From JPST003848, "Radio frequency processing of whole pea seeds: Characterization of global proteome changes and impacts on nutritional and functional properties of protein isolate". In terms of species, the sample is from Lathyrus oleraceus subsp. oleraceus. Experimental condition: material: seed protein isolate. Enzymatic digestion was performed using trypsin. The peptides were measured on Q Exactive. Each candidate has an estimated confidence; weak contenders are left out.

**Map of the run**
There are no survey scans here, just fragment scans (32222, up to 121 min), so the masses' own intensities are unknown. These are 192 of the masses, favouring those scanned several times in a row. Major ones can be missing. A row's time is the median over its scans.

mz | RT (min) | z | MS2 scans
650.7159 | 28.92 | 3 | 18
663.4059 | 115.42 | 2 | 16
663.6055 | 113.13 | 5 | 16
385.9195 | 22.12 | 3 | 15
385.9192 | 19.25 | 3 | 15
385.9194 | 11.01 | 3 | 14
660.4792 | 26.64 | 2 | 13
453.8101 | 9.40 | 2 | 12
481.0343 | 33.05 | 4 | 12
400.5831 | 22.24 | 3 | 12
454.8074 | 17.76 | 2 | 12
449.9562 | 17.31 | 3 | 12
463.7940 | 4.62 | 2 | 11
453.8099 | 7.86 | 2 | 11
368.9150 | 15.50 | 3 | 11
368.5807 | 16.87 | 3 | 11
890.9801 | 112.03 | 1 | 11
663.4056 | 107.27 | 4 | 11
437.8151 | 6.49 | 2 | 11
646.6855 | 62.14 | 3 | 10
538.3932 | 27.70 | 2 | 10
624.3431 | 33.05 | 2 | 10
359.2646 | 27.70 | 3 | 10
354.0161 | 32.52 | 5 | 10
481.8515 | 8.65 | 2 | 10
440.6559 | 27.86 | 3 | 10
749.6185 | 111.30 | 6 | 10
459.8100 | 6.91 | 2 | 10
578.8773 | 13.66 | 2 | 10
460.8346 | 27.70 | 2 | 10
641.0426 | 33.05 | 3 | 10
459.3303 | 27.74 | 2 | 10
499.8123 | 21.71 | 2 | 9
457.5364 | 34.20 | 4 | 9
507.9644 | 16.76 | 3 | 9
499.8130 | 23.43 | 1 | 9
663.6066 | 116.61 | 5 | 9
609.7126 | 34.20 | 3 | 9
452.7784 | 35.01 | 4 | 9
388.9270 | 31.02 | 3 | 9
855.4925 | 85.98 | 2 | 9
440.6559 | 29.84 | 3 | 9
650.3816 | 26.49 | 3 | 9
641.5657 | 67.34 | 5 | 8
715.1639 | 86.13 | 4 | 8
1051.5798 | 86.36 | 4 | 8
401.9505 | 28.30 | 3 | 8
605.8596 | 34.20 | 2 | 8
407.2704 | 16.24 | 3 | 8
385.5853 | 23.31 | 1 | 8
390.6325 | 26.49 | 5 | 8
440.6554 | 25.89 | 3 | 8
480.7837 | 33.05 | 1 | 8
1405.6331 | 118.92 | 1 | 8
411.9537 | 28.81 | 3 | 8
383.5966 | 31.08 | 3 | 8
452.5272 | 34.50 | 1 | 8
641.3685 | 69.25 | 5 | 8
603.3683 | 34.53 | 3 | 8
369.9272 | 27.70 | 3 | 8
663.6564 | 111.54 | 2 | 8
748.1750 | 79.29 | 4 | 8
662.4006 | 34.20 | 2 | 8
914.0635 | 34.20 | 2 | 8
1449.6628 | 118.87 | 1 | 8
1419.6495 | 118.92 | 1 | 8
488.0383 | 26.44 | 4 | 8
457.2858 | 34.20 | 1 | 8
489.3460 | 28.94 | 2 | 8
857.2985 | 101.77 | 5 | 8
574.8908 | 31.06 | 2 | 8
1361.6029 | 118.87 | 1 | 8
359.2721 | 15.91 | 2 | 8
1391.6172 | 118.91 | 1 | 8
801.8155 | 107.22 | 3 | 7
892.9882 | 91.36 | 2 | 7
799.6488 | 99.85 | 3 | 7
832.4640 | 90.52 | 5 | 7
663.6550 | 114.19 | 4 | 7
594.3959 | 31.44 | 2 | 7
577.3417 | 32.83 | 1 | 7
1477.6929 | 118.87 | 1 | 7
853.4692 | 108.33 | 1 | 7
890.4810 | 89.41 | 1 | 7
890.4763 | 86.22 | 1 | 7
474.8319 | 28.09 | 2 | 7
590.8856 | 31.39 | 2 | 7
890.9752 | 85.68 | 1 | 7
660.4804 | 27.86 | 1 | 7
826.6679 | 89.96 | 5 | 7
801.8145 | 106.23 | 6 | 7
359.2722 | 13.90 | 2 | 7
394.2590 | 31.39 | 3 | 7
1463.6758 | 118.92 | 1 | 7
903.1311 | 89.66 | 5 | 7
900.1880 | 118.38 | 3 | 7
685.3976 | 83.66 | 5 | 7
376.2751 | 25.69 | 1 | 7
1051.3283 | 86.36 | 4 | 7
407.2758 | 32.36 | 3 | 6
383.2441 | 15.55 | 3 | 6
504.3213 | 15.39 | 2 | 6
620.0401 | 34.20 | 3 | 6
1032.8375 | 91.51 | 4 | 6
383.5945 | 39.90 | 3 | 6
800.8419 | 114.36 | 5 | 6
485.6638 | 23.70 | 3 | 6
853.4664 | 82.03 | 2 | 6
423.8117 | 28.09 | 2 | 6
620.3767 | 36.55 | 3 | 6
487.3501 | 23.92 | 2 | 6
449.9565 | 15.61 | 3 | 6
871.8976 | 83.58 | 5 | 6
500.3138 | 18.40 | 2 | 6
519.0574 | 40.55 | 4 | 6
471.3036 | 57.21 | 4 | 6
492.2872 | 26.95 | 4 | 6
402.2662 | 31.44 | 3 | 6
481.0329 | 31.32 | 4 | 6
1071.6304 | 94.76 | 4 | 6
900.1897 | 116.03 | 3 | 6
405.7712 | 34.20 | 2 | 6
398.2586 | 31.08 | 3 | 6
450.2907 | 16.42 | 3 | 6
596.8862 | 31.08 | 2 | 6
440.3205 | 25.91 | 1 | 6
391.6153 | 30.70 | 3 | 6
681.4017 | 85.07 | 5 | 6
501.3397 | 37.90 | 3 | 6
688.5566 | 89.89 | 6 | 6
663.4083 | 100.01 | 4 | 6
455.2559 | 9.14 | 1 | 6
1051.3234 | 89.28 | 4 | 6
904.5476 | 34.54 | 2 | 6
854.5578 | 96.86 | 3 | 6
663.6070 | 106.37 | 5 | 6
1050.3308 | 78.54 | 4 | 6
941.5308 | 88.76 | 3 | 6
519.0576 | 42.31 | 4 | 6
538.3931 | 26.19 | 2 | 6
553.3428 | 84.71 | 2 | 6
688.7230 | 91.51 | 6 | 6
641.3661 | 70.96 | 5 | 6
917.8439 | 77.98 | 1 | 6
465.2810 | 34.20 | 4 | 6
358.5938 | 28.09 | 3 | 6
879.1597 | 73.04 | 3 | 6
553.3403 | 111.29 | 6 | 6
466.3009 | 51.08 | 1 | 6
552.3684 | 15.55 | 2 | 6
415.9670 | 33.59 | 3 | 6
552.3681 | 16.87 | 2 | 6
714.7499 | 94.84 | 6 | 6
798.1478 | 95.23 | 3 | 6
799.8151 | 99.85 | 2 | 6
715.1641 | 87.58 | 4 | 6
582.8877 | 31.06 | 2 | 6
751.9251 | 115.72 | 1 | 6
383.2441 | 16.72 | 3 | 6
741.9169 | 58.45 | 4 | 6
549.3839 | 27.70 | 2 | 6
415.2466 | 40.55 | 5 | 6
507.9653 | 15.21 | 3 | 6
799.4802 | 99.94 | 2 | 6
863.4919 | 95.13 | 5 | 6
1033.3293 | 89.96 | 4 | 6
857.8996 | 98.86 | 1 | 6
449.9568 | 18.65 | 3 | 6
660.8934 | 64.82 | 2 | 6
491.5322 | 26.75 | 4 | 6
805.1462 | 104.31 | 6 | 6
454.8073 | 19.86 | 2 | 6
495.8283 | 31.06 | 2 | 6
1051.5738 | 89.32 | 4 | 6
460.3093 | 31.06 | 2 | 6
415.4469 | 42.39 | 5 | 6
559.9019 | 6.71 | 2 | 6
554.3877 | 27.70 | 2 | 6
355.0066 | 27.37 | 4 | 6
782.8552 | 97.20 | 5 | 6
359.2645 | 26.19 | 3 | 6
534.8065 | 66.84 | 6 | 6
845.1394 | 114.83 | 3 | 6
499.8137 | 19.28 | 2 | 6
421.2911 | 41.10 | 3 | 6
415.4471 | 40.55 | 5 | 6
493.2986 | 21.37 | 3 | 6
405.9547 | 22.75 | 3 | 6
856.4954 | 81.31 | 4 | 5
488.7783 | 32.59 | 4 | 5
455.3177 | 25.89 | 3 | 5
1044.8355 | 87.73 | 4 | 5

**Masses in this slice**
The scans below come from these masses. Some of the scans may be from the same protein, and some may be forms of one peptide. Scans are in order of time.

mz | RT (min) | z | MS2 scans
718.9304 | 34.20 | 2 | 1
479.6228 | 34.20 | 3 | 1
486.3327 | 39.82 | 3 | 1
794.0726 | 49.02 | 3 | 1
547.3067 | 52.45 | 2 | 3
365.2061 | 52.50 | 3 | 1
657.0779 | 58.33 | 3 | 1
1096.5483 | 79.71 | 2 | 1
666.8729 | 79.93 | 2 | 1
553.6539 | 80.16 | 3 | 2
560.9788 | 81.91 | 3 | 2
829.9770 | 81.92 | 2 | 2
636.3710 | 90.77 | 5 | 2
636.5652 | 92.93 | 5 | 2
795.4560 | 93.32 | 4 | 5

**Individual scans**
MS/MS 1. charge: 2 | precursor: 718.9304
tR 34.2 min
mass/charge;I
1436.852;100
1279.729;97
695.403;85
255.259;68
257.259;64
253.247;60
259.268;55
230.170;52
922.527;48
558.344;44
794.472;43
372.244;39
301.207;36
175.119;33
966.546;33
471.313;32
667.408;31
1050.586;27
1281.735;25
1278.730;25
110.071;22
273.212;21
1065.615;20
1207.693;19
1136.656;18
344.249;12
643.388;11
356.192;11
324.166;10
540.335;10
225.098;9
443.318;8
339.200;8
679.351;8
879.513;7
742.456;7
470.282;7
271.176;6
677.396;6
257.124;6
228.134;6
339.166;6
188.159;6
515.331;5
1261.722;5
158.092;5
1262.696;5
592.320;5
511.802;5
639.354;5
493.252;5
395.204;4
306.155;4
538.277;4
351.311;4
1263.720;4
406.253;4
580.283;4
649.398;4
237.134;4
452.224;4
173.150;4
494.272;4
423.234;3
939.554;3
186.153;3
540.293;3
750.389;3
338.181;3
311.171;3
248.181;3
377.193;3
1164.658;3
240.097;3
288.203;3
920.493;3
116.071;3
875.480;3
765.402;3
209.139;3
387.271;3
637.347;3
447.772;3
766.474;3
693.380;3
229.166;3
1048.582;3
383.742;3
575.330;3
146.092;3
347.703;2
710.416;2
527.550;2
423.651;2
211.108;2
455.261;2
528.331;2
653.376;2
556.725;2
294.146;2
Proposed peptide: [+229.1629]-AAVSHVQQVLR
Estimated confidence: confident, 99%
Protein: a variant or close relative of Legumin J (LEGJ, P05692)
Fragment assignments: [(1436.85, "precursor+"), (695.40, "b5+"), (230.17, "intact tag"), (922.53, "b7+"), (558.34, "b4+"), (794.47, "b6+"), (372.24, "b2+"), (301.21, "b1+"), (175.12, "y1+"), (966.55, "y8+"), (471.31, "b3+"), (667.41, "a5+"), (1050.59, "b8+"), (110.07, "imm(H)"), (273.21, "a1+"), (1065.62, "y9+"), (1136.66, "y10+"), (344.25, "a2+"), (643.39, "y5+"), (356.19, "internal VQQ"), (324.17, "internal VSH"), (540.34, "b4-H2O+"), (225.10, "internal SH"), (443.32, "a3+"), (339.20, "b5-H2O++"), (879.51, "y7+"), (742.46, "y6+"), (271.18, "y2-NH3+"), (677.40, "b5-H2O+"), (257.12, "internal QQ"), (228.13, "internal VQ"), (515.33, "y4+"), (158.09, "y1-NH3+"), (493.25, "internal HVQQ"), (395.20, "internal AVSH"), (306.16, "internal VSH-H2O"), (237.13, "internal HV"), (452.22, "internal SHVQ"), (423.23, "internal VSHV"), (288.20, "y2+"), (209.14, "internal HV-CO"), (387.27, "y3+"), (766.47, "a6+"), (1048.58, "y9-NH3+"), (575.33, "b9++"), (710.42, "precursor-NH3++"), (455.26, "internal VQQV")]

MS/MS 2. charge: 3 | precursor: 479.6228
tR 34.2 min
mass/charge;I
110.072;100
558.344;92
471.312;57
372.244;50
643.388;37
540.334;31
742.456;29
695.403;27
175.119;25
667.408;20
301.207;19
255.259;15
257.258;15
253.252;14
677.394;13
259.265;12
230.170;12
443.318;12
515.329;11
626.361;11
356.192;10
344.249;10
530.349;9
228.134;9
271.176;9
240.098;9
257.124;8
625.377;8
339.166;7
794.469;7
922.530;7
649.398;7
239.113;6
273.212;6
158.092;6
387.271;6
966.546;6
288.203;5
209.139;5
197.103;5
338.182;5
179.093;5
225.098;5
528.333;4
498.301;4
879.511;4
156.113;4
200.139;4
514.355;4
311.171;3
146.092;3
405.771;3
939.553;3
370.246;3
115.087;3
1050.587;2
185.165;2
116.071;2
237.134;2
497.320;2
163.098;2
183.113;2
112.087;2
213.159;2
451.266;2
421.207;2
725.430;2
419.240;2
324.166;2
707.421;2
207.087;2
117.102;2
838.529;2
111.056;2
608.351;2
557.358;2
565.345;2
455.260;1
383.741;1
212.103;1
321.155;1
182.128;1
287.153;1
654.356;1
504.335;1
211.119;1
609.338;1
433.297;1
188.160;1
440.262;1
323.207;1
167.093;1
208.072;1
Same neutral mass as scan 1, in a different charge state and at about the same time. Shared peaks include that scan's y1+, y2+, y3+, y4+, y5+, y6+, y7+ and y8+.
Proposed peptide: [+229.1629]-AAVSHVQQVLR
Estimated confidence: confident, 99%
Protein: a variant or close relative of Legumin J (LEGJ, P05692)
Fragment assignments: [(110.07, "imm(H)"), (558.34, "b4+"), (471.31, "b3+"), (372.24, "b2+"), (643.39, "y5+"), (540.33, "b4-H2O+"), (742.46, "y6+"), (695.40, "b5+"), (175.12, "y1+"), (667.41, "a5+"), (301.21, "b1+"), (677.39, "b5-H2O+"), (230.17, "intact tag"), (443.32, "a3+"), (515.33, "y4+"), (626.36, "y5-NH3+"), (356.19, "internal VQQ"), (344.25, "a2+"), (530.35, "a4+"), (228.13, "internal VQ"), (271.18, "y2-NH3+"), (257.12, "internal QQ"), (794.47, "b6+"), (922.53, "b7+"), (273.21, "a1+"), (158.09, "y1-NH3+"), (387.27, "y3+"), (966.55, "y8+"), (288.20, "y2+"), (209.14, "internal HV-CO"), (197.10, "internal SH-CO"), (225.10, "internal SH"), (498.30, "y4-NH3+"), (879.51, "y7+"), (200.14, "internal VQ-CO"), (370.25, "y3-NH3+"), (1050.59, "b8+"), (185.17, "internal VL-CO"), (237.13, "internal HV"), (497.32, "y4-H2O+"), (112.09, "imm(R-NH3)"), (213.16, "internal VL"), (725.43, "y6-NH3+"), (324.17, "internal VSH"), (207.09, "internal SH-H2O"), (455.26, "internal VQQV"), (440.26, "y7++")]

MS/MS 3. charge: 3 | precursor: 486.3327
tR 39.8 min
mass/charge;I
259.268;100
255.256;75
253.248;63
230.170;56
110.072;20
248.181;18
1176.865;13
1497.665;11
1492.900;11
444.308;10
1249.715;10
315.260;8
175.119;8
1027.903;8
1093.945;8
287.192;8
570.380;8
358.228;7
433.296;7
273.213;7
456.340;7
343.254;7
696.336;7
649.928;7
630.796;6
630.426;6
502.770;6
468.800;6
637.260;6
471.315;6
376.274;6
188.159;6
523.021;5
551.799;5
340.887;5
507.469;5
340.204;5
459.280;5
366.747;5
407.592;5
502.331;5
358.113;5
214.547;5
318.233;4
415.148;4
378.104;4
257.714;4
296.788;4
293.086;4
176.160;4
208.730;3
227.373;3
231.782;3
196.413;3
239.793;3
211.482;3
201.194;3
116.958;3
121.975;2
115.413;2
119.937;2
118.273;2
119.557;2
Proposed peptide: [+229.1629]-IINPK[+229.1629]GK[+229.1629]
Estimated confidence: possible, 55%
Lower-ranked matches: other (possible, 45%)
Protein: a variant or close relative of Legumin J (LEGJ, P05692), if the peptide is right
Fragment assignments: [(230.17, "intact tag"), (444.31, "y4++"), (315.26, "a1+"), (570.38, "b3+"), (433.30, "y2+"), (456.34, "b2+"), (343.25, "b1+"), (376.27, "y1+")]

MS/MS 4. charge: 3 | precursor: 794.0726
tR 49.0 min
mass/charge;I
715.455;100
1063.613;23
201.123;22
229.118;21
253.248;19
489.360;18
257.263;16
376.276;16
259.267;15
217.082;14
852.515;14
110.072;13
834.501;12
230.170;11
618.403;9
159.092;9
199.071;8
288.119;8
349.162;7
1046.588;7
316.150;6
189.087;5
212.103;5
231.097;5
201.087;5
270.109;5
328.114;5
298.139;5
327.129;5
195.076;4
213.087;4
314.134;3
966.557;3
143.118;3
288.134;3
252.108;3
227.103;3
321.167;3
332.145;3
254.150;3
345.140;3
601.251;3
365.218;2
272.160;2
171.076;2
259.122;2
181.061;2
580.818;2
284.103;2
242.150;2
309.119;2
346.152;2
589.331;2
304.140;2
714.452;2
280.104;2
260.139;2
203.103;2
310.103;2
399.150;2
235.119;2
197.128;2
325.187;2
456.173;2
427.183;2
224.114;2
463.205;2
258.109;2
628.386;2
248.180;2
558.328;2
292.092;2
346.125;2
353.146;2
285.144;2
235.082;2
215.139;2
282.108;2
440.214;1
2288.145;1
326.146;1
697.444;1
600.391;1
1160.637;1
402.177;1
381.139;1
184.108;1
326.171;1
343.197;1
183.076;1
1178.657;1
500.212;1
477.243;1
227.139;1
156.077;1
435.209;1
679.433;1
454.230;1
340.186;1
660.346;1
Proposed peptide: VESEAGLTETWNPNHPELK[+229.1629]
Estimated confidence: confident, 99%
Protein: Legumin J (LEGJ, P05692)
Fragment assignments: [(715.46, "y4+"), (1063.61, "y7+"), (201.12, "a2+"), (229.12, "b2+"), (489.36, "y2+"), (376.28, "y1+"), (217.08, "internal ES"), (852.52, "y5+"), (110.07, "imm(H)"), (834.50, "y5-H2O+"), (230.17, "intact tag"), (618.40, "y3+"), (159.09, "imm(W)"), (199.07, "internal ES-H2O"), (288.12, "internal SEA"), (349.16, "internal PNH"), (1046.59, "y7-NH3+"), (316.15, "b3+"), (189.09, "internal ES-CO"), (212.10, "internal NP"), (231.10, "internal TE"), (201.09, "internal EA"), (270.11, "internal SEA-H2O"), (328.11, "internal ESE-H2O"), (298.14, "b3-H2O+"), (213.09, "internal TE-H2O"), (314.13, "internal TET-H2O"), (966.56, "y6+"), (288.13, "internal TW"), (252.11, "internal NH"), (227.10, "internal PE"), (332.15, "internal TET"), (254.15, "internal GLT-H2O"), (345.14, "internal SEAG"), (272.16, "internal GLT"), (580.82, "y8-NH3++"), (242.15, "internal AGL"), (589.33, "y8++"), (260.14, "internal TW-CO"), (203.10, "internal TE-CO"), (235.12, "internal HP"), (197.13, "internal LT-H2O"), (427.18, "b4-H2O+"), (224.11, "internal NH-CO"), (463.21, "internal NPNH"), (258.11, "internal EAG"), (346.13, "internal ESE"), (215.14, "internal LT"), (326.15, "internal NPN"), (697.44, "y4-H2O+"), (600.39, "y3-H2O+"), (402.18, "internal TWN"), (184.11, "internal NP-CO"), (343.20, "internal AGLT"), (183.08, "internal EA-H2O"), (477.24, "internal HPEL"), (340.19, "internal PEL")]

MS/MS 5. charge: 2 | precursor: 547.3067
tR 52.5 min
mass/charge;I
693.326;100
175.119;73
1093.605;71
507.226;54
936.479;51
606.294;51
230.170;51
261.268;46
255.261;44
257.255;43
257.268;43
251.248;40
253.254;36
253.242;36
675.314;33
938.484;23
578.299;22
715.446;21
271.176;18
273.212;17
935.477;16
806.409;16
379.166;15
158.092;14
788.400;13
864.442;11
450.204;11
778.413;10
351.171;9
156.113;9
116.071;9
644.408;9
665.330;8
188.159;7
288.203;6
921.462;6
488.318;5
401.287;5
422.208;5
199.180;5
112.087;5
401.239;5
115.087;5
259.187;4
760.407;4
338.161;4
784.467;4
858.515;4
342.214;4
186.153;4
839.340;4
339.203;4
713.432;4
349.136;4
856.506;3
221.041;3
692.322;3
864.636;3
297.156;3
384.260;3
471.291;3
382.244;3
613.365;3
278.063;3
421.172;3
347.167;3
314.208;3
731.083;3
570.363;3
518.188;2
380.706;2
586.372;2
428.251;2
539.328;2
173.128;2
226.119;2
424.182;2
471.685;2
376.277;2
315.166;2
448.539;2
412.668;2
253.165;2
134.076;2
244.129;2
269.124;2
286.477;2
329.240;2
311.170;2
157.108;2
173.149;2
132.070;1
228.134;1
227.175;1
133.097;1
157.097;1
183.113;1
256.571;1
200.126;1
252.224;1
Proposed peptide: [+229.1629]-C[+45.9877]AGVSLIR
Estimated confidence: probable, 90%
Protein: Legumin J (LEGJ, P05692)
Fragment assignments: [(693.33, "b5+"), (175.12, "y1+"), (1093.61, "precursor+"), (507.23, "b3+"), (606.29, "b4+"), (230.17, "intact tag"), (675.31, "b5-H2O+"), (578.30, "a4+"), (715.45, "y7+"), (271.18, "y2-NH3+"), (806.41, "b6+"), (379.17, "b1+"), (158.09, "y1-NH3+"), (788.40, "b6-H2O+"), (450.20, "b2+"), (778.41, "a6+"), (351.17, "a1+"), (644.41, "y6+"), (665.33, "a5+"), (288.20, "y2+"), (488.32, "y4+"), (401.29, "y3+"), (422.21, "a2+"), (112.09, "imm(R-NH3)"), (384.26, "y3-NH3+"), (471.29, "y4-NH3+"), (314.21, "internal SLI"), (570.36, "y5-NH3+"), (226.12, "internal GVS-H2O"), (315.17, "internal AGVS"), (244.13, "internal GVS"), (157.11, "y1-H2O+"), (228.13, "internal AGV")]

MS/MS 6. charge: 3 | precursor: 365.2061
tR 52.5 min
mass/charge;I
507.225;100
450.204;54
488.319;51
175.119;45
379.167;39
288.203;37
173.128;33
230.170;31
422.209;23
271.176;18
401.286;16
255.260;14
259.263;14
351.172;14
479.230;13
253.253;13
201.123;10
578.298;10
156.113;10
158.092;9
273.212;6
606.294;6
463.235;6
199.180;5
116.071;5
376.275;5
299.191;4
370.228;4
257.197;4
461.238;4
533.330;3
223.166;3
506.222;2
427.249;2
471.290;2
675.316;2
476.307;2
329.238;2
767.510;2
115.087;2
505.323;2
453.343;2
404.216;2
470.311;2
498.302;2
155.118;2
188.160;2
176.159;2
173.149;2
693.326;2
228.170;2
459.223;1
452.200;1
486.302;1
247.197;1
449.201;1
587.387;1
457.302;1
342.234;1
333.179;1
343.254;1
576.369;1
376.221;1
The same neutral mass as scan 5, in a different charge state and at about the same time. Shared peaks include that scan's b2+, b3+, b4+, b5+, y1+, y2+, y3+ and y4+.
Proposed peptide: [+229.1629]-C[+45.9877]AGVSLIR
Estimated confidence: probable, 90%
Protein: Legumin J (LEGJ, P05692)
Fragment assignments: [(507.23, "b3+"), (450.20, "b2+"), (488.32, "y4+"), (175.12, "y1+"), (379.17, "b1+"), (288.20, "y2+"), (173.13, "internal SL-CO"), (230.17, "intact tag"), (422.21, "a2+"), (271.18, "y2-NH3+"), (401.29, "y3+"), (351.17, "a1+"), (479.23, "a3+"), (201.12, "internal SL"), (578.30, "a4+"), (158.09, "y1-NH3+"), (606.29, "b4+"), (471.29, "y4-NH3+"), (675.32, "b5-H2O+"), (470.31, "y4-H2O+"), (693.33, "b5+"), (587.39, "y5+")]

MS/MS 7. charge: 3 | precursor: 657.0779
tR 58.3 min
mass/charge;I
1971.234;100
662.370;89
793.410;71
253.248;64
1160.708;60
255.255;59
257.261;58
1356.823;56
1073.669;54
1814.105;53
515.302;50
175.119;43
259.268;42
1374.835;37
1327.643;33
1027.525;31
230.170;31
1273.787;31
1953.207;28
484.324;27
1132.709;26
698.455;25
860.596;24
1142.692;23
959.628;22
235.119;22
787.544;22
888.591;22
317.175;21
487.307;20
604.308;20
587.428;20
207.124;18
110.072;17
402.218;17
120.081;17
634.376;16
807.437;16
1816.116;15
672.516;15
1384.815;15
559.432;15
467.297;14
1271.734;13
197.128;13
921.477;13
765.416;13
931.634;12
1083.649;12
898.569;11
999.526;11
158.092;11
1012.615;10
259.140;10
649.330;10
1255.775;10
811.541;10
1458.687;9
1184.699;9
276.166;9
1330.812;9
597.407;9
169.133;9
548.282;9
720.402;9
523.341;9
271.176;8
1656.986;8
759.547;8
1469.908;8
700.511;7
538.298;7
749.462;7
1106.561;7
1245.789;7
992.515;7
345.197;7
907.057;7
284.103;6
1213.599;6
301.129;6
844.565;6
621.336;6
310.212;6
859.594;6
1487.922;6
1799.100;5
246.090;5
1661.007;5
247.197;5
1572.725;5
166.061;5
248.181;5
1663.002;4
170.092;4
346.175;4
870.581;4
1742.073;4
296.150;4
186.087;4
Proposed peptide: [+229.1629]-AGRIRTANSLTLPVLR picked at isotope +2
Estimated confidence: probable, 90%
Protein: a variant or close relative of Legumin J (LEGJ, P05692)
Fragment assignments: [(175.12, "y1+"), (230.17, "intact tag"), (484.32, "y4+"), (698.46, "y6+"), (467.30, "y4-NH3+"), (1083.65, "y10+"), (898.57, "y8+"), (158.09, "y1-NH3+"), (1012.62, "y9+"), (811.54, "y7+"), (1184.70, "y11+"), (597.41, "y5+"), (271.18, "y2-NH3+")]

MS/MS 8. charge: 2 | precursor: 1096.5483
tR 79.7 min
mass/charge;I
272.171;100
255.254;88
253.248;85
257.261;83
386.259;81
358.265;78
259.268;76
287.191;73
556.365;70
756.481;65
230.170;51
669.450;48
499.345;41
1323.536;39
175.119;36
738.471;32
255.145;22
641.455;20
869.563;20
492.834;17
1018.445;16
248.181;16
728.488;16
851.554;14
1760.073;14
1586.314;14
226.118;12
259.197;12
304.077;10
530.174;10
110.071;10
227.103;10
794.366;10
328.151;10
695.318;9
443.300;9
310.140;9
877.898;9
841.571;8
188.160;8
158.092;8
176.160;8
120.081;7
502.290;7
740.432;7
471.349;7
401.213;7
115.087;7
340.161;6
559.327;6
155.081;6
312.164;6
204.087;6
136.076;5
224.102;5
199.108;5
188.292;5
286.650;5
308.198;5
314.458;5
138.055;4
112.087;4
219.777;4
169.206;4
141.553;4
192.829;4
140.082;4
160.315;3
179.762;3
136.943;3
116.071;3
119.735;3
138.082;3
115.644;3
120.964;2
Proposed peptide: [+229.1629]-GVLGLSLPGC[+45.9877]PETYEEPR
Estimated confidence: probable, 90%
Protein: a variant or close relative of Legumin J (LEGJ, P05692)
Fragment assignments: [(272.17, "y2+"), (386.26, "b2+"), (358.27, "a2+"), (287.19, "b1+"), (556.37, "b4+"), (756.48, "b6+"), (230.17, "intact tag"), (669.45, "b5+"), (499.35, "b3+"), (1323.54, "y11+"), (175.12, "y1+"), (738.47, "b6-H2O+"), (255.15, "y2-NH3+"), (641.46, "a5+"), (869.56, "b7+"), (728.49, "a6+"), (851.55, "b7-H2O+"), (259.20, "a1+"), (304.08, "internal PGC[+45.9877]"), (530.17, "internal PGC[+45.9877]PE"), (227.10, "internal PE"), (794.37, "y6+"), (328.15, "internal PET"), (310.14, "internal PET-H2O"), (841.57, "a7+"), (158.09, "y1-NH3+"), (471.35, "a3+"), (401.21, "y3+"), (155.08, "internal PG"), (136.08, "imm(Y)"), (199.11, "internal PE-CO"), (112.09, "imm(R-NH3)")]

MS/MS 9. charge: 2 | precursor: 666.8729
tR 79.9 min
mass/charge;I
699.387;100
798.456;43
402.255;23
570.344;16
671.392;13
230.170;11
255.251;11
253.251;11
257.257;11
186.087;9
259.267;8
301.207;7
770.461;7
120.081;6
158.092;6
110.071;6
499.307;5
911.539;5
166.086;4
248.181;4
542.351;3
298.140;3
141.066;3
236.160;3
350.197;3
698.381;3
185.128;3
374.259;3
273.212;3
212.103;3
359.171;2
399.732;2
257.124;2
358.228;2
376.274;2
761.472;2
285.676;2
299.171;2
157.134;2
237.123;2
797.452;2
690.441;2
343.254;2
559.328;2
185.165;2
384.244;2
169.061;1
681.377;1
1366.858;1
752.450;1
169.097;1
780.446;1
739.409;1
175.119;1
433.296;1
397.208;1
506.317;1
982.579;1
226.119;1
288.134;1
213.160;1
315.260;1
Proposed peptide: [+229.1629]-ATPAEVLANAF
Estimated confidence: confident, 99%
Protein: a variant or close relative of Legumin J (LEGJ, P05692)
Fragment assignments: [(699.39, "b5+"), (798.46, "b6+"), (402.26, "b2+"), (570.34, "b4+"), (671.39, "a5+"), (230.17, "intact tag"), (186.09, "internal AN"), (301.21, "b1+"), (770.46, "a6+"), (120.08, "imm(F)"), (158.09, "internal AN-CO"), (499.31, "b3+"), (911.54, "b7+"), (166.09, "y1+"), (542.35, "a4+"), (298.14, "internal PAE"), (185.13, "internal LA"), (374.26, "a2+"), (273.21, "a1+"), (257.12, "internal ANA"), (299.17, "internal LAN"), (157.13, "internal LA-CO"), (237.12, "y2+"), (185.17, "internal VL-CO"), (384.24, "b2-H2O+"), (681.38, "b5-H2O+"), (169.10, "internal PA"), (780.45, "b6-H2O+"), (397.21, "internal PAEV"), (982.58, "b8+"), (213.16, "internal VL")]

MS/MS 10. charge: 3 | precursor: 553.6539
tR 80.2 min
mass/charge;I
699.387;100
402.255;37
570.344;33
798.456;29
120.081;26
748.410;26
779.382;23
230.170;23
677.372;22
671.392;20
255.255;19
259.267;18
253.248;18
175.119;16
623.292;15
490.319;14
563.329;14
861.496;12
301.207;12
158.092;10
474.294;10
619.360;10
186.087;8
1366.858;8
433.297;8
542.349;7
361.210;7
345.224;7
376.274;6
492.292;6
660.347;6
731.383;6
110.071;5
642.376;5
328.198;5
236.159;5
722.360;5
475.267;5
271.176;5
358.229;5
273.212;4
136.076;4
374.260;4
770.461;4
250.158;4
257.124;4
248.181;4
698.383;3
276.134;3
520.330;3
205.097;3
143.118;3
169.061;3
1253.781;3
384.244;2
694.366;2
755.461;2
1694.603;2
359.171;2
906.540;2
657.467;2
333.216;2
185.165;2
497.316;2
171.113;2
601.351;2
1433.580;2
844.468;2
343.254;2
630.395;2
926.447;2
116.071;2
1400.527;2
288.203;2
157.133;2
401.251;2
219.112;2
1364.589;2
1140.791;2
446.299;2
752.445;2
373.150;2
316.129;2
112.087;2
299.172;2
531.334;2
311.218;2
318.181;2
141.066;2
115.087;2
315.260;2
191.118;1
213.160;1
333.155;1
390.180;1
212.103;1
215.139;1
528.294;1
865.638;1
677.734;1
Compared with scan 9, the neutral mass is about 326.21 Da heavier. Shared peaks include scan 9's b1+, b2+, b4+, b5+ and b6+. Shifted by that mass: that scan's y1+ to 492.29 (y4+ here), y2+ to 563.33 (y5+ here).
Proposed peptide: [+229.1629]-ATPAEVLANAFGLR
Estimated confidence: confident, 99%
Protein: a variant or close relative of Legumin J (LEGJ, P05692)
Fragment assignments: [(699.39, "b5+"), (402.26, "b2+"), (570.34, "b4+"), (798.46, "b6+"), (120.08, "imm(F)"), (748.41, "y7+"), (230.17, "intact tag"), (677.37, "y6+"), (671.39, "a5+"), (175.12, "y1+"), (563.33, "y5+"), (861.50, "y8+"), (301.21, "b1+"), (158.09, "y1-NH3+"), (186.09, "internal AN"), (542.35, "a4+"), (345.22, "y3+"), (492.29, "y4+"), (660.35, "y6-NH3+"), (731.38, "y7-NH3+"), (328.20, "y3-NH3+"), (475.27, "y4-NH3+"), (271.18, "y2-NH3+"), (273.21, "a1+"), (374.26, "a2+"), (770.46, "a6+"), (257.12, "internal ANA"), (276.13, "internal AFG"), (205.10, "internal FG"), (143.12, "internal GL-CO"), (384.24, "b2-H2O+"), (185.17, "internal VL-CO"), (171.11, "internal GL"), (844.47, "y8-NH3+"), (288.20, "y2+"), (219.11, "internal AF"), (112.09, "imm(R-NH3)"), (299.17, "internal LAN"), (318.18, "internal FGL"), (191.12, "internal AF-CO"), (213.16, "internal VL"), (333.16, "internal NAF"), (390.18, "internal NAFG")]

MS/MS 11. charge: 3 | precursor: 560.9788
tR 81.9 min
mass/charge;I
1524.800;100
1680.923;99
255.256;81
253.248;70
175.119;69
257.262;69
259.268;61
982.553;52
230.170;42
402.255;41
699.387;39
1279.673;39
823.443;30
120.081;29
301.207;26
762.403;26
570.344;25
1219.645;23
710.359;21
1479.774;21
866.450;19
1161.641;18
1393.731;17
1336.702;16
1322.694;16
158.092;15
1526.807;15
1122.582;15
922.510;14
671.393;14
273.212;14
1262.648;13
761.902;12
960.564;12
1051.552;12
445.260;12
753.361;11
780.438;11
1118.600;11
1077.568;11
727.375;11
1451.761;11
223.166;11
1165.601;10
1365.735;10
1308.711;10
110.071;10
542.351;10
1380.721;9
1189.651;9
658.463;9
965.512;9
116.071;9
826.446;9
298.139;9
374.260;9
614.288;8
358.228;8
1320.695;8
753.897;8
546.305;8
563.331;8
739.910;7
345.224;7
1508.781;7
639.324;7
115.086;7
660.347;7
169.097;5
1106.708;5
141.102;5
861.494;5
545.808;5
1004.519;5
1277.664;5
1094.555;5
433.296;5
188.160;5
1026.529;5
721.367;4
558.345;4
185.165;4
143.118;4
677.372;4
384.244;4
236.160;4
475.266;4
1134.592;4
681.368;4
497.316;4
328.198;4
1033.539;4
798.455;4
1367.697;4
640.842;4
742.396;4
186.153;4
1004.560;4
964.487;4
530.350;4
Relative to scan 10, the neutral mass is about 21.97 Da heavier. The peaks in common include scan 10's b1+, b2+, b4+, y1+, y3+, y5+, y6+ and y8+. Shifted by that mass: that scan's b5+ to 721.37.
Proposed peptide: [+229.1629]-ATPAEVLANAFGLR, carrying a sodium ion in place of a proton (+21.982 Da) at an undetermined site
Estimated confidence: probable, 90%
Protein: a variant or close relative of Legumin J (LEGJ, P05692)
Fragment assignments: [(1680.92, "precursor+"), (175.12, "y1+"), (230.17, "intact tag"), (402.26, "b2+"), (1279.67, "y12+"), (120.08, "imm(F)"), (301.21, "b1+"), (570.34, "b4+"), (1161.64, "a10+"), (1393.73, "b12+"), (1336.70, "b11+"), (158.09, "y1-NH3+"), (273.21, "a1+"), (1262.65, "y12-NH3+"), (960.56, "y9+"), (1118.60, "b9+"), (1165.60, "y11-NH3+"), (1365.74, "a12+"), (1308.71, "a11+"), (542.35, "a4+"), (1380.72, "y13+"), (1189.65, "b10+"), (374.26, "a2+"), (546.31, "y5-NH3+"), (563.33, "y5+"), (345.22, "y3+"), (660.35, "y6-NH3+"), (861.49, "y8+"), (1094.56, "y10-NH3+"), (721.37, "b5+"), (677.37, "y6+"), (384.24, "b2-H2O+"), (475.27, "y4-NH3+"), (328.20, "y3-NH3+"), (1004.56, "b8+")]

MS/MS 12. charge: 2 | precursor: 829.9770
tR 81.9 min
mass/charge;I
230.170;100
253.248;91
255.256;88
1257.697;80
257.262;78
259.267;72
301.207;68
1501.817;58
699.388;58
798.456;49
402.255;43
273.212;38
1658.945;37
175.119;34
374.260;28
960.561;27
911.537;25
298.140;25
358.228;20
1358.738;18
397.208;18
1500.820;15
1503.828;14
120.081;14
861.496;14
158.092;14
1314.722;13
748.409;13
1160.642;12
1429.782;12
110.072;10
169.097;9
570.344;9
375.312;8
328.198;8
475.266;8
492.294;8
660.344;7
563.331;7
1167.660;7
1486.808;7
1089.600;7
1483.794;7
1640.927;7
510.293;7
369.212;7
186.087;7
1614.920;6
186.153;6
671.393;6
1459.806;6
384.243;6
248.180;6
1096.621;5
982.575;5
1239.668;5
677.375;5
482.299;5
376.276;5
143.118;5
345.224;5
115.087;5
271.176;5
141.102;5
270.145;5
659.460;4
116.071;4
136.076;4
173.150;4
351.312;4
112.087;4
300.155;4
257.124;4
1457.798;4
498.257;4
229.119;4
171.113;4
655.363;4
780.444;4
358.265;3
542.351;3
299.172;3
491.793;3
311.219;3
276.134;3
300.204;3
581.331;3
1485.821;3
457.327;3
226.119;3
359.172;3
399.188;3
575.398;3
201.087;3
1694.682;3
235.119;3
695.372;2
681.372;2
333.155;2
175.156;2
The same neutral mass as scan 10, in a different charge state, but 2 min later. The peaks in common include scan 10's b6+, y1+, y3+, y4+, y5+, y6+, y7+ and y8+.
Proposed peptide: [+229.1629]-ATPAEVLANAFGLR
Estimated confidence: confident, 99%
Protein: a variant or close relative of Legumin J (LEGJ, P05692)
Fragment assignments: [(230.17, "intact tag"), (1257.70, "y12+"), (301.21, "b1+"), (699.39, "b5+"), (798.46, "b6+"), (402.26, "b2+"), (273.21, "a1+"), (1658.95, "precursor+"), (175.12, "y1+"), (374.26, "a2+"), (960.56, "y9+"), (911.54, "b7+"), (298.14, "internal PAE"), (1358.74, "y13+"), (397.21, "internal PAEV"), (120.08, "imm(F)"), (861.50, "y8+"), (158.09, "y1-NH3+"), (1314.72, "b11+"), (748.41, "y7+"), (1160.64, "y11+"), (169.10, "internal PA"), (570.34, "b4+"), (328.20, "y3-NH3+"), (475.27, "y4-NH3+"), (492.29, "y4+"), (660.34, "y6-NH3+"), (563.33, "y5+"), (1167.66, "b10+"), (1089.60, "y10+"), (510.29, "internal PAEVL"), (186.09, "internal AN"), (671.39, "a5+"), (384.24, "b2-H2O+"), (1096.62, "b9+"), (982.58, "b8+"), (677.38, "y6+"), (143.12, "internal GL-CO"), (345.22, "y3+"), (271.18, "y2-NH3+"), (141.10, "internal PA-CO"), (270.15, "internal TPA"), (112.09, "imm(R-NH3)"), (300.16, "internal AEV"), (257.12, "internal ANA"), (229.12, "internal EV"), (171.11, "internal GL"), (780.44, "b6-H2O+"), (542.35, "a4+"), (299.17, "internal LAN"), (276.13, "internal AFG"), (581.33, "internal PAEVLA"), (399.19, "internal TPAE"), (201.09, "internal AE"), (681.37, "b5-H2O+"), (333.16, "internal NAF")]

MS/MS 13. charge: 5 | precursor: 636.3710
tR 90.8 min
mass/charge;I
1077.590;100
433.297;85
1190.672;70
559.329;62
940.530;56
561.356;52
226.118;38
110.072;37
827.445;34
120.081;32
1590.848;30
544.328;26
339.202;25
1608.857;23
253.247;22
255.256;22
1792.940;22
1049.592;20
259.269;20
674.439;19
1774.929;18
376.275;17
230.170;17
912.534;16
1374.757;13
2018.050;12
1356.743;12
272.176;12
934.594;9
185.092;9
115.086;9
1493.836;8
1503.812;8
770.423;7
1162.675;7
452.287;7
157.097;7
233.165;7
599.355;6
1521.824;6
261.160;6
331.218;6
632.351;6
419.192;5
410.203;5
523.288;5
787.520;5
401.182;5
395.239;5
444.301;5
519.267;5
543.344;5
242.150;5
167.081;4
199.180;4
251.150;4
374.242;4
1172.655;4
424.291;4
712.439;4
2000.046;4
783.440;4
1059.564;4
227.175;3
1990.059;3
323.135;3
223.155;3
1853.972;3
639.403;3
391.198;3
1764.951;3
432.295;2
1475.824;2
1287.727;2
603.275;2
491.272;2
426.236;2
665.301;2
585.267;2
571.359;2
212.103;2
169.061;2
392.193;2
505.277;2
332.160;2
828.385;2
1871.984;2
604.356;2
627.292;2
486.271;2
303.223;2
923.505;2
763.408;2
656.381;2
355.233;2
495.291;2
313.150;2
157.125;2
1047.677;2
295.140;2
Proposed peptide: [+229.1629]-TIDPNGLHLPSFSPSPQLIFIIQGK[+229.1629]
Estimated confidence: confident, 99%
Protein: Legumin J (LEGJ, P05692)
Fragment assignments: [(1077.59, "b8+"), (433.30, "y2+"), (1190.67, "b9+"), (559.33, "b3+"), (940.53, "b7+"), (561.36, "y3+"), (226.12, "internal PQ"), (110.07, "imm(H)"), (827.45, "b6+"), (120.08, "imm(F)"), (1590.85, "b13-H2O+"), (544.33, "y3-NH3+"), (339.20, "internal PQL"), (1608.86, "b13+"), (1792.94, "b15+"), (1049.59, "a8+"), (674.44, "y4+"), (1774.93, "b15-H2O+"), (376.28, "y1+"), (230.17, "intact tag"), (912.53, "a7+"), (1374.76, "b11+"), (2018.05, "b17+"), (1356.74, "b11-H2O+"), (934.59, "y6+"), (185.09, "internal PS"), (1493.84, "a12+"), (1503.81, "b12-H2O+"), (770.42, "b5+"), (1162.68, "a9+"), (452.29, "internal PQLI"), (157.10, "internal PS-CO"), (233.17, "internal IF-CO"), (599.36, "internal PQLIF"), (1521.82, "b12+"), (261.16, "internal IF"), (331.22, "b1+"), (632.35, "internal PNGLHL"), (419.19, "internal PSFS"), (410.20, "internal PSPQ"), (523.29, "internal PSPQL"), (787.52, "y5+"), (444.30, "b2+"), (519.27, "internal PNGLH"), (543.34, "y3-H2O+"), (242.15, "internal QL"), (167.08, "internal PS-H2O"), (199.18, "internal LI-CO"), (251.15, "internal LH"), (374.24, "internal LIF"), (1172.66, "b9-H2O+"), (712.44, "internal PQLIFI"), (2000.05, "b17-H2O+"), (227.18, "internal LI"), (1990.06, "a17+"), (223.16, "internal LH-CO"), (1764.95, "a15+"), (1287.73, "b10+"), (603.28, "internal PSFSPS"), (426.24, "internal SPQL"), (212.10, "internal PN"), (332.16, "internal PSF"), (1871.98, "b16-H2O+"), (303.22, "a1+"), (923.51, "b7-NH3+"), (656.38, "b4+"), (355.23, "internal QLI"), (313.15, "internal SPQ"), (1047.68, "y7+"), (295.14, "internal SPQ-H2O")]

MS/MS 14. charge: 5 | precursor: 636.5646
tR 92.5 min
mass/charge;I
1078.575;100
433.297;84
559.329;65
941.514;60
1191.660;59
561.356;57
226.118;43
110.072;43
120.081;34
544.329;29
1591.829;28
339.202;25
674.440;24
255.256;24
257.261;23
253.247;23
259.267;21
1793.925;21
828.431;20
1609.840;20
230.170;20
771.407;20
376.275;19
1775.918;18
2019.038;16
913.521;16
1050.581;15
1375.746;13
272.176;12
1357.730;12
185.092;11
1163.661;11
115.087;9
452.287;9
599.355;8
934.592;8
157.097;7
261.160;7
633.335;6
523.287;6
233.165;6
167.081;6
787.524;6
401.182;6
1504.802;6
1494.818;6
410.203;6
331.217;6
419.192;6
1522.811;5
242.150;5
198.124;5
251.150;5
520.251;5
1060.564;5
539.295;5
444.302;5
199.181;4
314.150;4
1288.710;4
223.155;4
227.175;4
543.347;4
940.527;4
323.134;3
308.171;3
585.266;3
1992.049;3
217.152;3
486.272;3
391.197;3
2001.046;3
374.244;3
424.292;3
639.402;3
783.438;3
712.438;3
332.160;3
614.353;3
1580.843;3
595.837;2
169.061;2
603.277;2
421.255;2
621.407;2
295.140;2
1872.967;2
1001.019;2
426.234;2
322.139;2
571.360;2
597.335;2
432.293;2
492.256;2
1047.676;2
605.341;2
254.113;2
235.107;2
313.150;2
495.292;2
Compared with scan 13, this peptide measures about 0.97 Da heavier. Recurring here: that scan's b3+, y1+, y2+, y3+, y4+, y5+, y6+ and y7+. Shifted by that mass: scan 13's b5+ to 771.41, b6+ to 828.43, b7+ to 941.51, b8+ to 1078.58, b9+ to 1191.66.
Proposed peptide: [+229.1629]-TIDPN[+0.9840]GLHLPSFSPSPQLIFIIQGK[+229.1629]
Estimated confidence: confident, 98%
Protein: Legumin J (LEGJ, P05692)
Fragment assignments: [(1078.58, "b8+"), (433.30, "y2+"), (559.33, "b3+"), (941.51, "b7+"), (1191.66, "b9+"), (561.36, "y3+"), (226.12, "internal PQ"), (110.07, "imm(H)"), (120.08, "imm(F)"), (544.33, "y3-NH3+"), (1591.83, "b13-H2O+"), (339.20, "internal PQL"), (674.44, "y4+"), (1793.93, "b15+"), (828.43, "b6+"), (1609.84, "b13+"), (230.17, "intact tag"), (771.41, "b5+"), (376.28, "y1+"), (1775.92, "b15-H2O+"), (2019.04, "b17+"), (913.52, "a7+"), (1050.58, "a8+"), (1375.75, "b11+"), (1357.73, "b11-H2O+"), (185.09, "internal PS"), (1163.66, "a9+"), (452.29, "internal PQLI"), (599.36, "internal PQLIF"), (934.59, "y6+"), (157.10, "internal PS-CO"), (261.16, "internal IF"), (633.34, "internal PN[+0.9840]GLHL"), (523.29, "internal PSPQL"), (233.17, "internal IF-CO"), (167.08, "internal PS-H2O"), (787.52, "y5+"), (1504.80, "b12-H2O+"), (1494.82, "a12+"), (410.20, "internal PSPQ"), (331.22, "b1+"), (419.19, "internal PSFS"), (1522.81, "b12+"), (242.15, "internal QL"), (198.12, "internal PQ-CO"), (251.15, "internal LH"), (520.25, "internal PN[+0.9840]GLH"), (1060.56, "b8-H2O+"), (444.30, "b2+"), (199.18, "internal LI-CO"), (314.15, "internal PSF-H2O"), (1288.71, "b10+"), (223.16, "internal LH-CO"), (227.18, "internal LI"), (543.35, "y3-H2O+"), (308.17, "internal GLH"), (217.15, "y2++"), (374.24, "internal LIF"), (712.44, "internal PQLIFI"), (332.16, "internal PSF"), (603.28, "internal PSFSPS"), (421.26, "internal GLHL"), (295.14, "internal SPQ-H2O"), (1872.97, "b16-H2O+"), (1001.02, "b17-H2O++"), (426.23, "internal SPQL"), (322.14, "internal SFS"), (1047.68, "y7+"), (235.11, "internal SF"), (313.15, "internal SPQ")]

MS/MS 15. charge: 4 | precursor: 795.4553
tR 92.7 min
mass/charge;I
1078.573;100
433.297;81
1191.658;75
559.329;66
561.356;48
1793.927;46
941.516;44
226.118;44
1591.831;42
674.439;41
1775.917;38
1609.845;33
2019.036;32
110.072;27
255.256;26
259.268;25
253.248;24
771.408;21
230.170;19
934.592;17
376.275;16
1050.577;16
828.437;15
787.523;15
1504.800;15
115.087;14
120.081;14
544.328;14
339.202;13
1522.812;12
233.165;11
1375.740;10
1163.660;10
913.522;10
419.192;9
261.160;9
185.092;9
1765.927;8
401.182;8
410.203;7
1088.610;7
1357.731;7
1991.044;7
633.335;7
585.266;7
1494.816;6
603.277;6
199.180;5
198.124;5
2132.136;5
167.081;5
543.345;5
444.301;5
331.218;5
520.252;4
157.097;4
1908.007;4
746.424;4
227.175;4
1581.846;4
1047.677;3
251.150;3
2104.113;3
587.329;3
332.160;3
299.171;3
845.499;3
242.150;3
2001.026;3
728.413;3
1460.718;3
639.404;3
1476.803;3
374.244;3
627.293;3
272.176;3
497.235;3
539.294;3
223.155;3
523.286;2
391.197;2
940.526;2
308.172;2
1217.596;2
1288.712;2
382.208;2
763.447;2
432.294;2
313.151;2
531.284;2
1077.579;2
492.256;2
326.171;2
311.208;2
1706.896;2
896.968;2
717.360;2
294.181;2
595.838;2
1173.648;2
Same neutral mass as scan 14, in a different charge state and at about the same time. The peaks in common include scan 14's b17+, y1+, y2+, y3+, y4+, y5+, y6+ and y7+.
Proposed peptide: [+229.1629]-TIDPN[+0.9840]GLHLPSFSPSPQLIFIIQGK[+229.1629]
Estimated confidence: confident, 98%
Protein: Legumin J (LEGJ, P05692)
Fragment assignments: [(1078.57, "b8+"), (433.30, "y2+"), (1191.66, "b9+"), (559.33, "b3+"), (561.36, "y3+"), (1793.93, "b15+"), (941.52, "b7+"), (226.12, "internal PQ"), (1591.83, "b13-H2O+"), (674.44, "y4+"), (1775.92, "b15-H2O+"), (1609.85, "b13+"), (2019.04, "b17+"), (110.07, "imm(H)"), (771.41, "b5+"), (230.17, "intact tag"), (934.59, "y6+"), (376.28, "y1+"), (1050.58, "a8+"), (828.44, "b6+"), (787.52, "y5+"), (1504.80, "b12-H2O+"), (120.08, "imm(F)"), (544.33, "y3-NH3+"), (339.20, "internal PQL"), (1522.81, "b12+"), (233.17, "internal IF-CO"), (1375.74, "b11+"), (1163.66, "a9+"), (913.52, "a7+"), (419.19, "internal PSFS"), (261.16, "internal IF"), (185.09, "internal PS"), (1765.93, "a15+"), (410.20, "internal PSPQ"), (1357.73, "b11-H2O+"), (1991.04, "a17+"), (633.34, "internal PN[+0.9840]GLHL"), (1494.82, "a12+"), (603.28, "internal PSFSPS"), (199.18, "internal LI-CO"), (198.12, "internal PQ-CO"), (2132.14, "b18+"), (167.08, "internal PS-H2O"), (543.35, "y3-H2O+"), (444.30, "b2+"), (331.22, "b1+"), (520.25, "internal PN[+0.9840]GLH"), (157.10, "internal PS-CO"), (227.18, "internal LI"), (1581.85, "a13+"), (1047.68, "y7+"), (251.15, "internal LH"), (587.33, "b9-H2O++"), (332.16, "internal PSF"), (299.17, "internal IQG"), (242.15, "internal QL"), (2001.03, "b17-H2O+"), (374.24, "internal LIF"), (223.16, "internal LH-CO"), (523.29, "internal PSPQL"), (308.17, "internal GLH"), (1288.71, "b10+"), (313.15, "internal SPQ"), (326.17, "internal IDP"), (1706.90, "b14+"), (1173.65, "b9-H2O+")]

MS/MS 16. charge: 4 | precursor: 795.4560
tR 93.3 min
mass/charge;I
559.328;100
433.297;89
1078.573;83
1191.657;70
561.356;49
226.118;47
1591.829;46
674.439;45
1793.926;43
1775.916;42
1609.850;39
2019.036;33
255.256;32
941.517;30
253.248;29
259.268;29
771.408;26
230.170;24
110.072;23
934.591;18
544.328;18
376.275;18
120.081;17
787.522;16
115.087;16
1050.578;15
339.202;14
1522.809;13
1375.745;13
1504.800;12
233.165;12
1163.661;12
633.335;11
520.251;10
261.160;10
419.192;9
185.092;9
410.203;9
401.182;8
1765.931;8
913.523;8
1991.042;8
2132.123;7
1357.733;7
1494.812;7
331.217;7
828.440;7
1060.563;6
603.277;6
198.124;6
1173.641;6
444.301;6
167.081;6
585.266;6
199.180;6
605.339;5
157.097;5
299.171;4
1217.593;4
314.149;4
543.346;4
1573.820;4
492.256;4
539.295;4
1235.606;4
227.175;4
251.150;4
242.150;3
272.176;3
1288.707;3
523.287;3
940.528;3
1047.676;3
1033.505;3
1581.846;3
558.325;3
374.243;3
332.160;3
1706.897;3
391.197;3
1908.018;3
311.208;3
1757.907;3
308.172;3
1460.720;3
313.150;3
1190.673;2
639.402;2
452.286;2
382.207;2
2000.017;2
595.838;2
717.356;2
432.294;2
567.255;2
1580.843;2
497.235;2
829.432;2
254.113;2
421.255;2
Same precursor as scan 15. Recurring here: that scan's b18+, y1+, y2+, y3+, y4+, y5+, y6+ and y7+.
Proposed peptide: [+229.1629]-TIDPN[+0.9840]GLHLPSFSPSPQLIFIIQGK[+229.1629]
Estimated confidence: confident, 98%
Protein: Legumin J (LEGJ, P05692)
Fragment assignments: [(559.33, "b3+"), (433.30, "y2+"), (1078.57, "b8+"), (1191.66, "b9+"), (561.36, "y3+"), (226.12, "internal PQ"), (1591.83, "b13-H2O+"), (674.44, "y4+"), (1793.93, "b15+"), (1775.92, "b15-H2O+"), (1609.85, "b13+"), (2019.04, "b17+"), (941.52, "b7+"), (771.41, "b5+"), (230.17, "intact tag"), (110.07, "imm(H)"), (934.59, "y6+"), (544.33, "y3-NH3+"), (376.28, "y1+"), (120.08, "imm(F)"), (787.52, "y5+"), (1050.58, "a8+"), (339.20, "internal PQL"), (1522.81, "b12+"), (1375.75, "b11+"), (1504.80, "b12-H2O+"), (233.17, "internal IF-CO"), (1163.66, "a9+"), (633.34, "internal PN[+0.9840]GLHL"), (520.25, "internal PN[+0.9840]GLH"), (261.16, "internal IF"), (419.19, "internal PSFS"), (185.09, "internal PS"), (410.20, "internal PSPQ"), (1765.93, "a15+"), (913.52, "a7+"), (1991.04, "a17+"), (2132.12, "b18+"), (1357.73, "b11-H2O+"), (1494.81, "a12+"), (331.22, "b1+"), (1060.56, "b8-H2O+"), (603.28, "internal PSFSPS"), (198.12, "internal PQ-CO"), (1173.64, "b9-H2O+"), (444.30, "b2+"), (167.08, "internal PS-H2O"), (199.18, "internal LI-CO"), (157.10, "internal PS-CO"), (299.17, "internal IQG"), (314.15, "internal PSF-H2O"), (543.35, "y3-H2O+"), (227.18, "internal LI"), (251.15, "internal LH"), (242.15, "internal QL"), (1288.71, "b10+"), (523.29, "internal PSPQL"), (1047.68, "y7+"), (1581.85, "a13+"), (374.24, "internal LIF"), (332.16, "internal PSF"), (1706.90, "b14+"), (308.17, "internal GLH"), (313.15, "internal SPQ"), (452.29, "internal PQLI"), (421.26, "internal GLHL")]

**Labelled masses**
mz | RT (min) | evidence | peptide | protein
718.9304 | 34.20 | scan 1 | [+229.1629]-AAVSHVQQVLR | a variant or close relative of LEGJ
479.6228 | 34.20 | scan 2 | [+229.1629]-AAVSHVQQVLR | a variant or close relative of LEGJ
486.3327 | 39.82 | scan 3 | [+229.1629]-IINPK[+229.1629]GK[+229.1629] (uncertain) | a variant or close relative of LEGJ, if the peptide is right
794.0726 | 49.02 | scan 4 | VESEAGLTETWNPNHPELK[+229.1629] | LEGJ
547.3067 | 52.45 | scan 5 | [+229.1629]-C[+45.9877]AGVSLIR | LEGJ
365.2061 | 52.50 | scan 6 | [+229.1629]-C[+45.9877]AGVSLIR | LEGJ
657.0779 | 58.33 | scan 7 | [+229.1629]-AGRIRTANSLTLPVLR picked at isotope +2 | a variant or close relative of LEGJ
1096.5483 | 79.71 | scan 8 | [+229.1629]-GVLGLSLPGC[+45.9877]PETYEEPR | a variant or close relative of LEGJ
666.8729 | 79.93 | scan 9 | [+229.1629]-ATPAEVLANAF | a variant or close relative of LEGJ
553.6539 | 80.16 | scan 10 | [+229.1629]-ATPAEVLANAFGLR | a variant or close relative of LEGJ
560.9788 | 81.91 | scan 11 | [+229.1629]-ATPAEVLANAFGLR with a sodium ion in place of a proton (+21.982 Da) (unlocalised) | a variant or close relative of LEGJ
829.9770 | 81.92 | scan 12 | [+229.1629]-ATPAEVLANAFGLR | a variant or close relative of LEGJ
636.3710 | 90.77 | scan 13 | [+229.1629]-TIDPNGLHLPSFSPSPQLIFIIQGK[+229.1629] | LEGJ
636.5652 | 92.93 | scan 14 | [+229.1629]-TIDPN[+0.9840]GLHLPSFSPSPQLIFIIQGK[+229.1629] | LEGJ
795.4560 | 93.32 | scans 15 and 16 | [+229.1629]-TIDPN[+0.9840]GLHLPSFSPSPQLIFIIQGK[+229.1629] | LEGJ

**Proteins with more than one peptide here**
- Scans 1, 2, 4, 5, 6, 7, 8, 9, 10, 11, 12, 13, 14, 15 and 16: 8 peptides of Legumin J (LEGJ, P05692) or of its close relatives. Scan 3 may belong here too.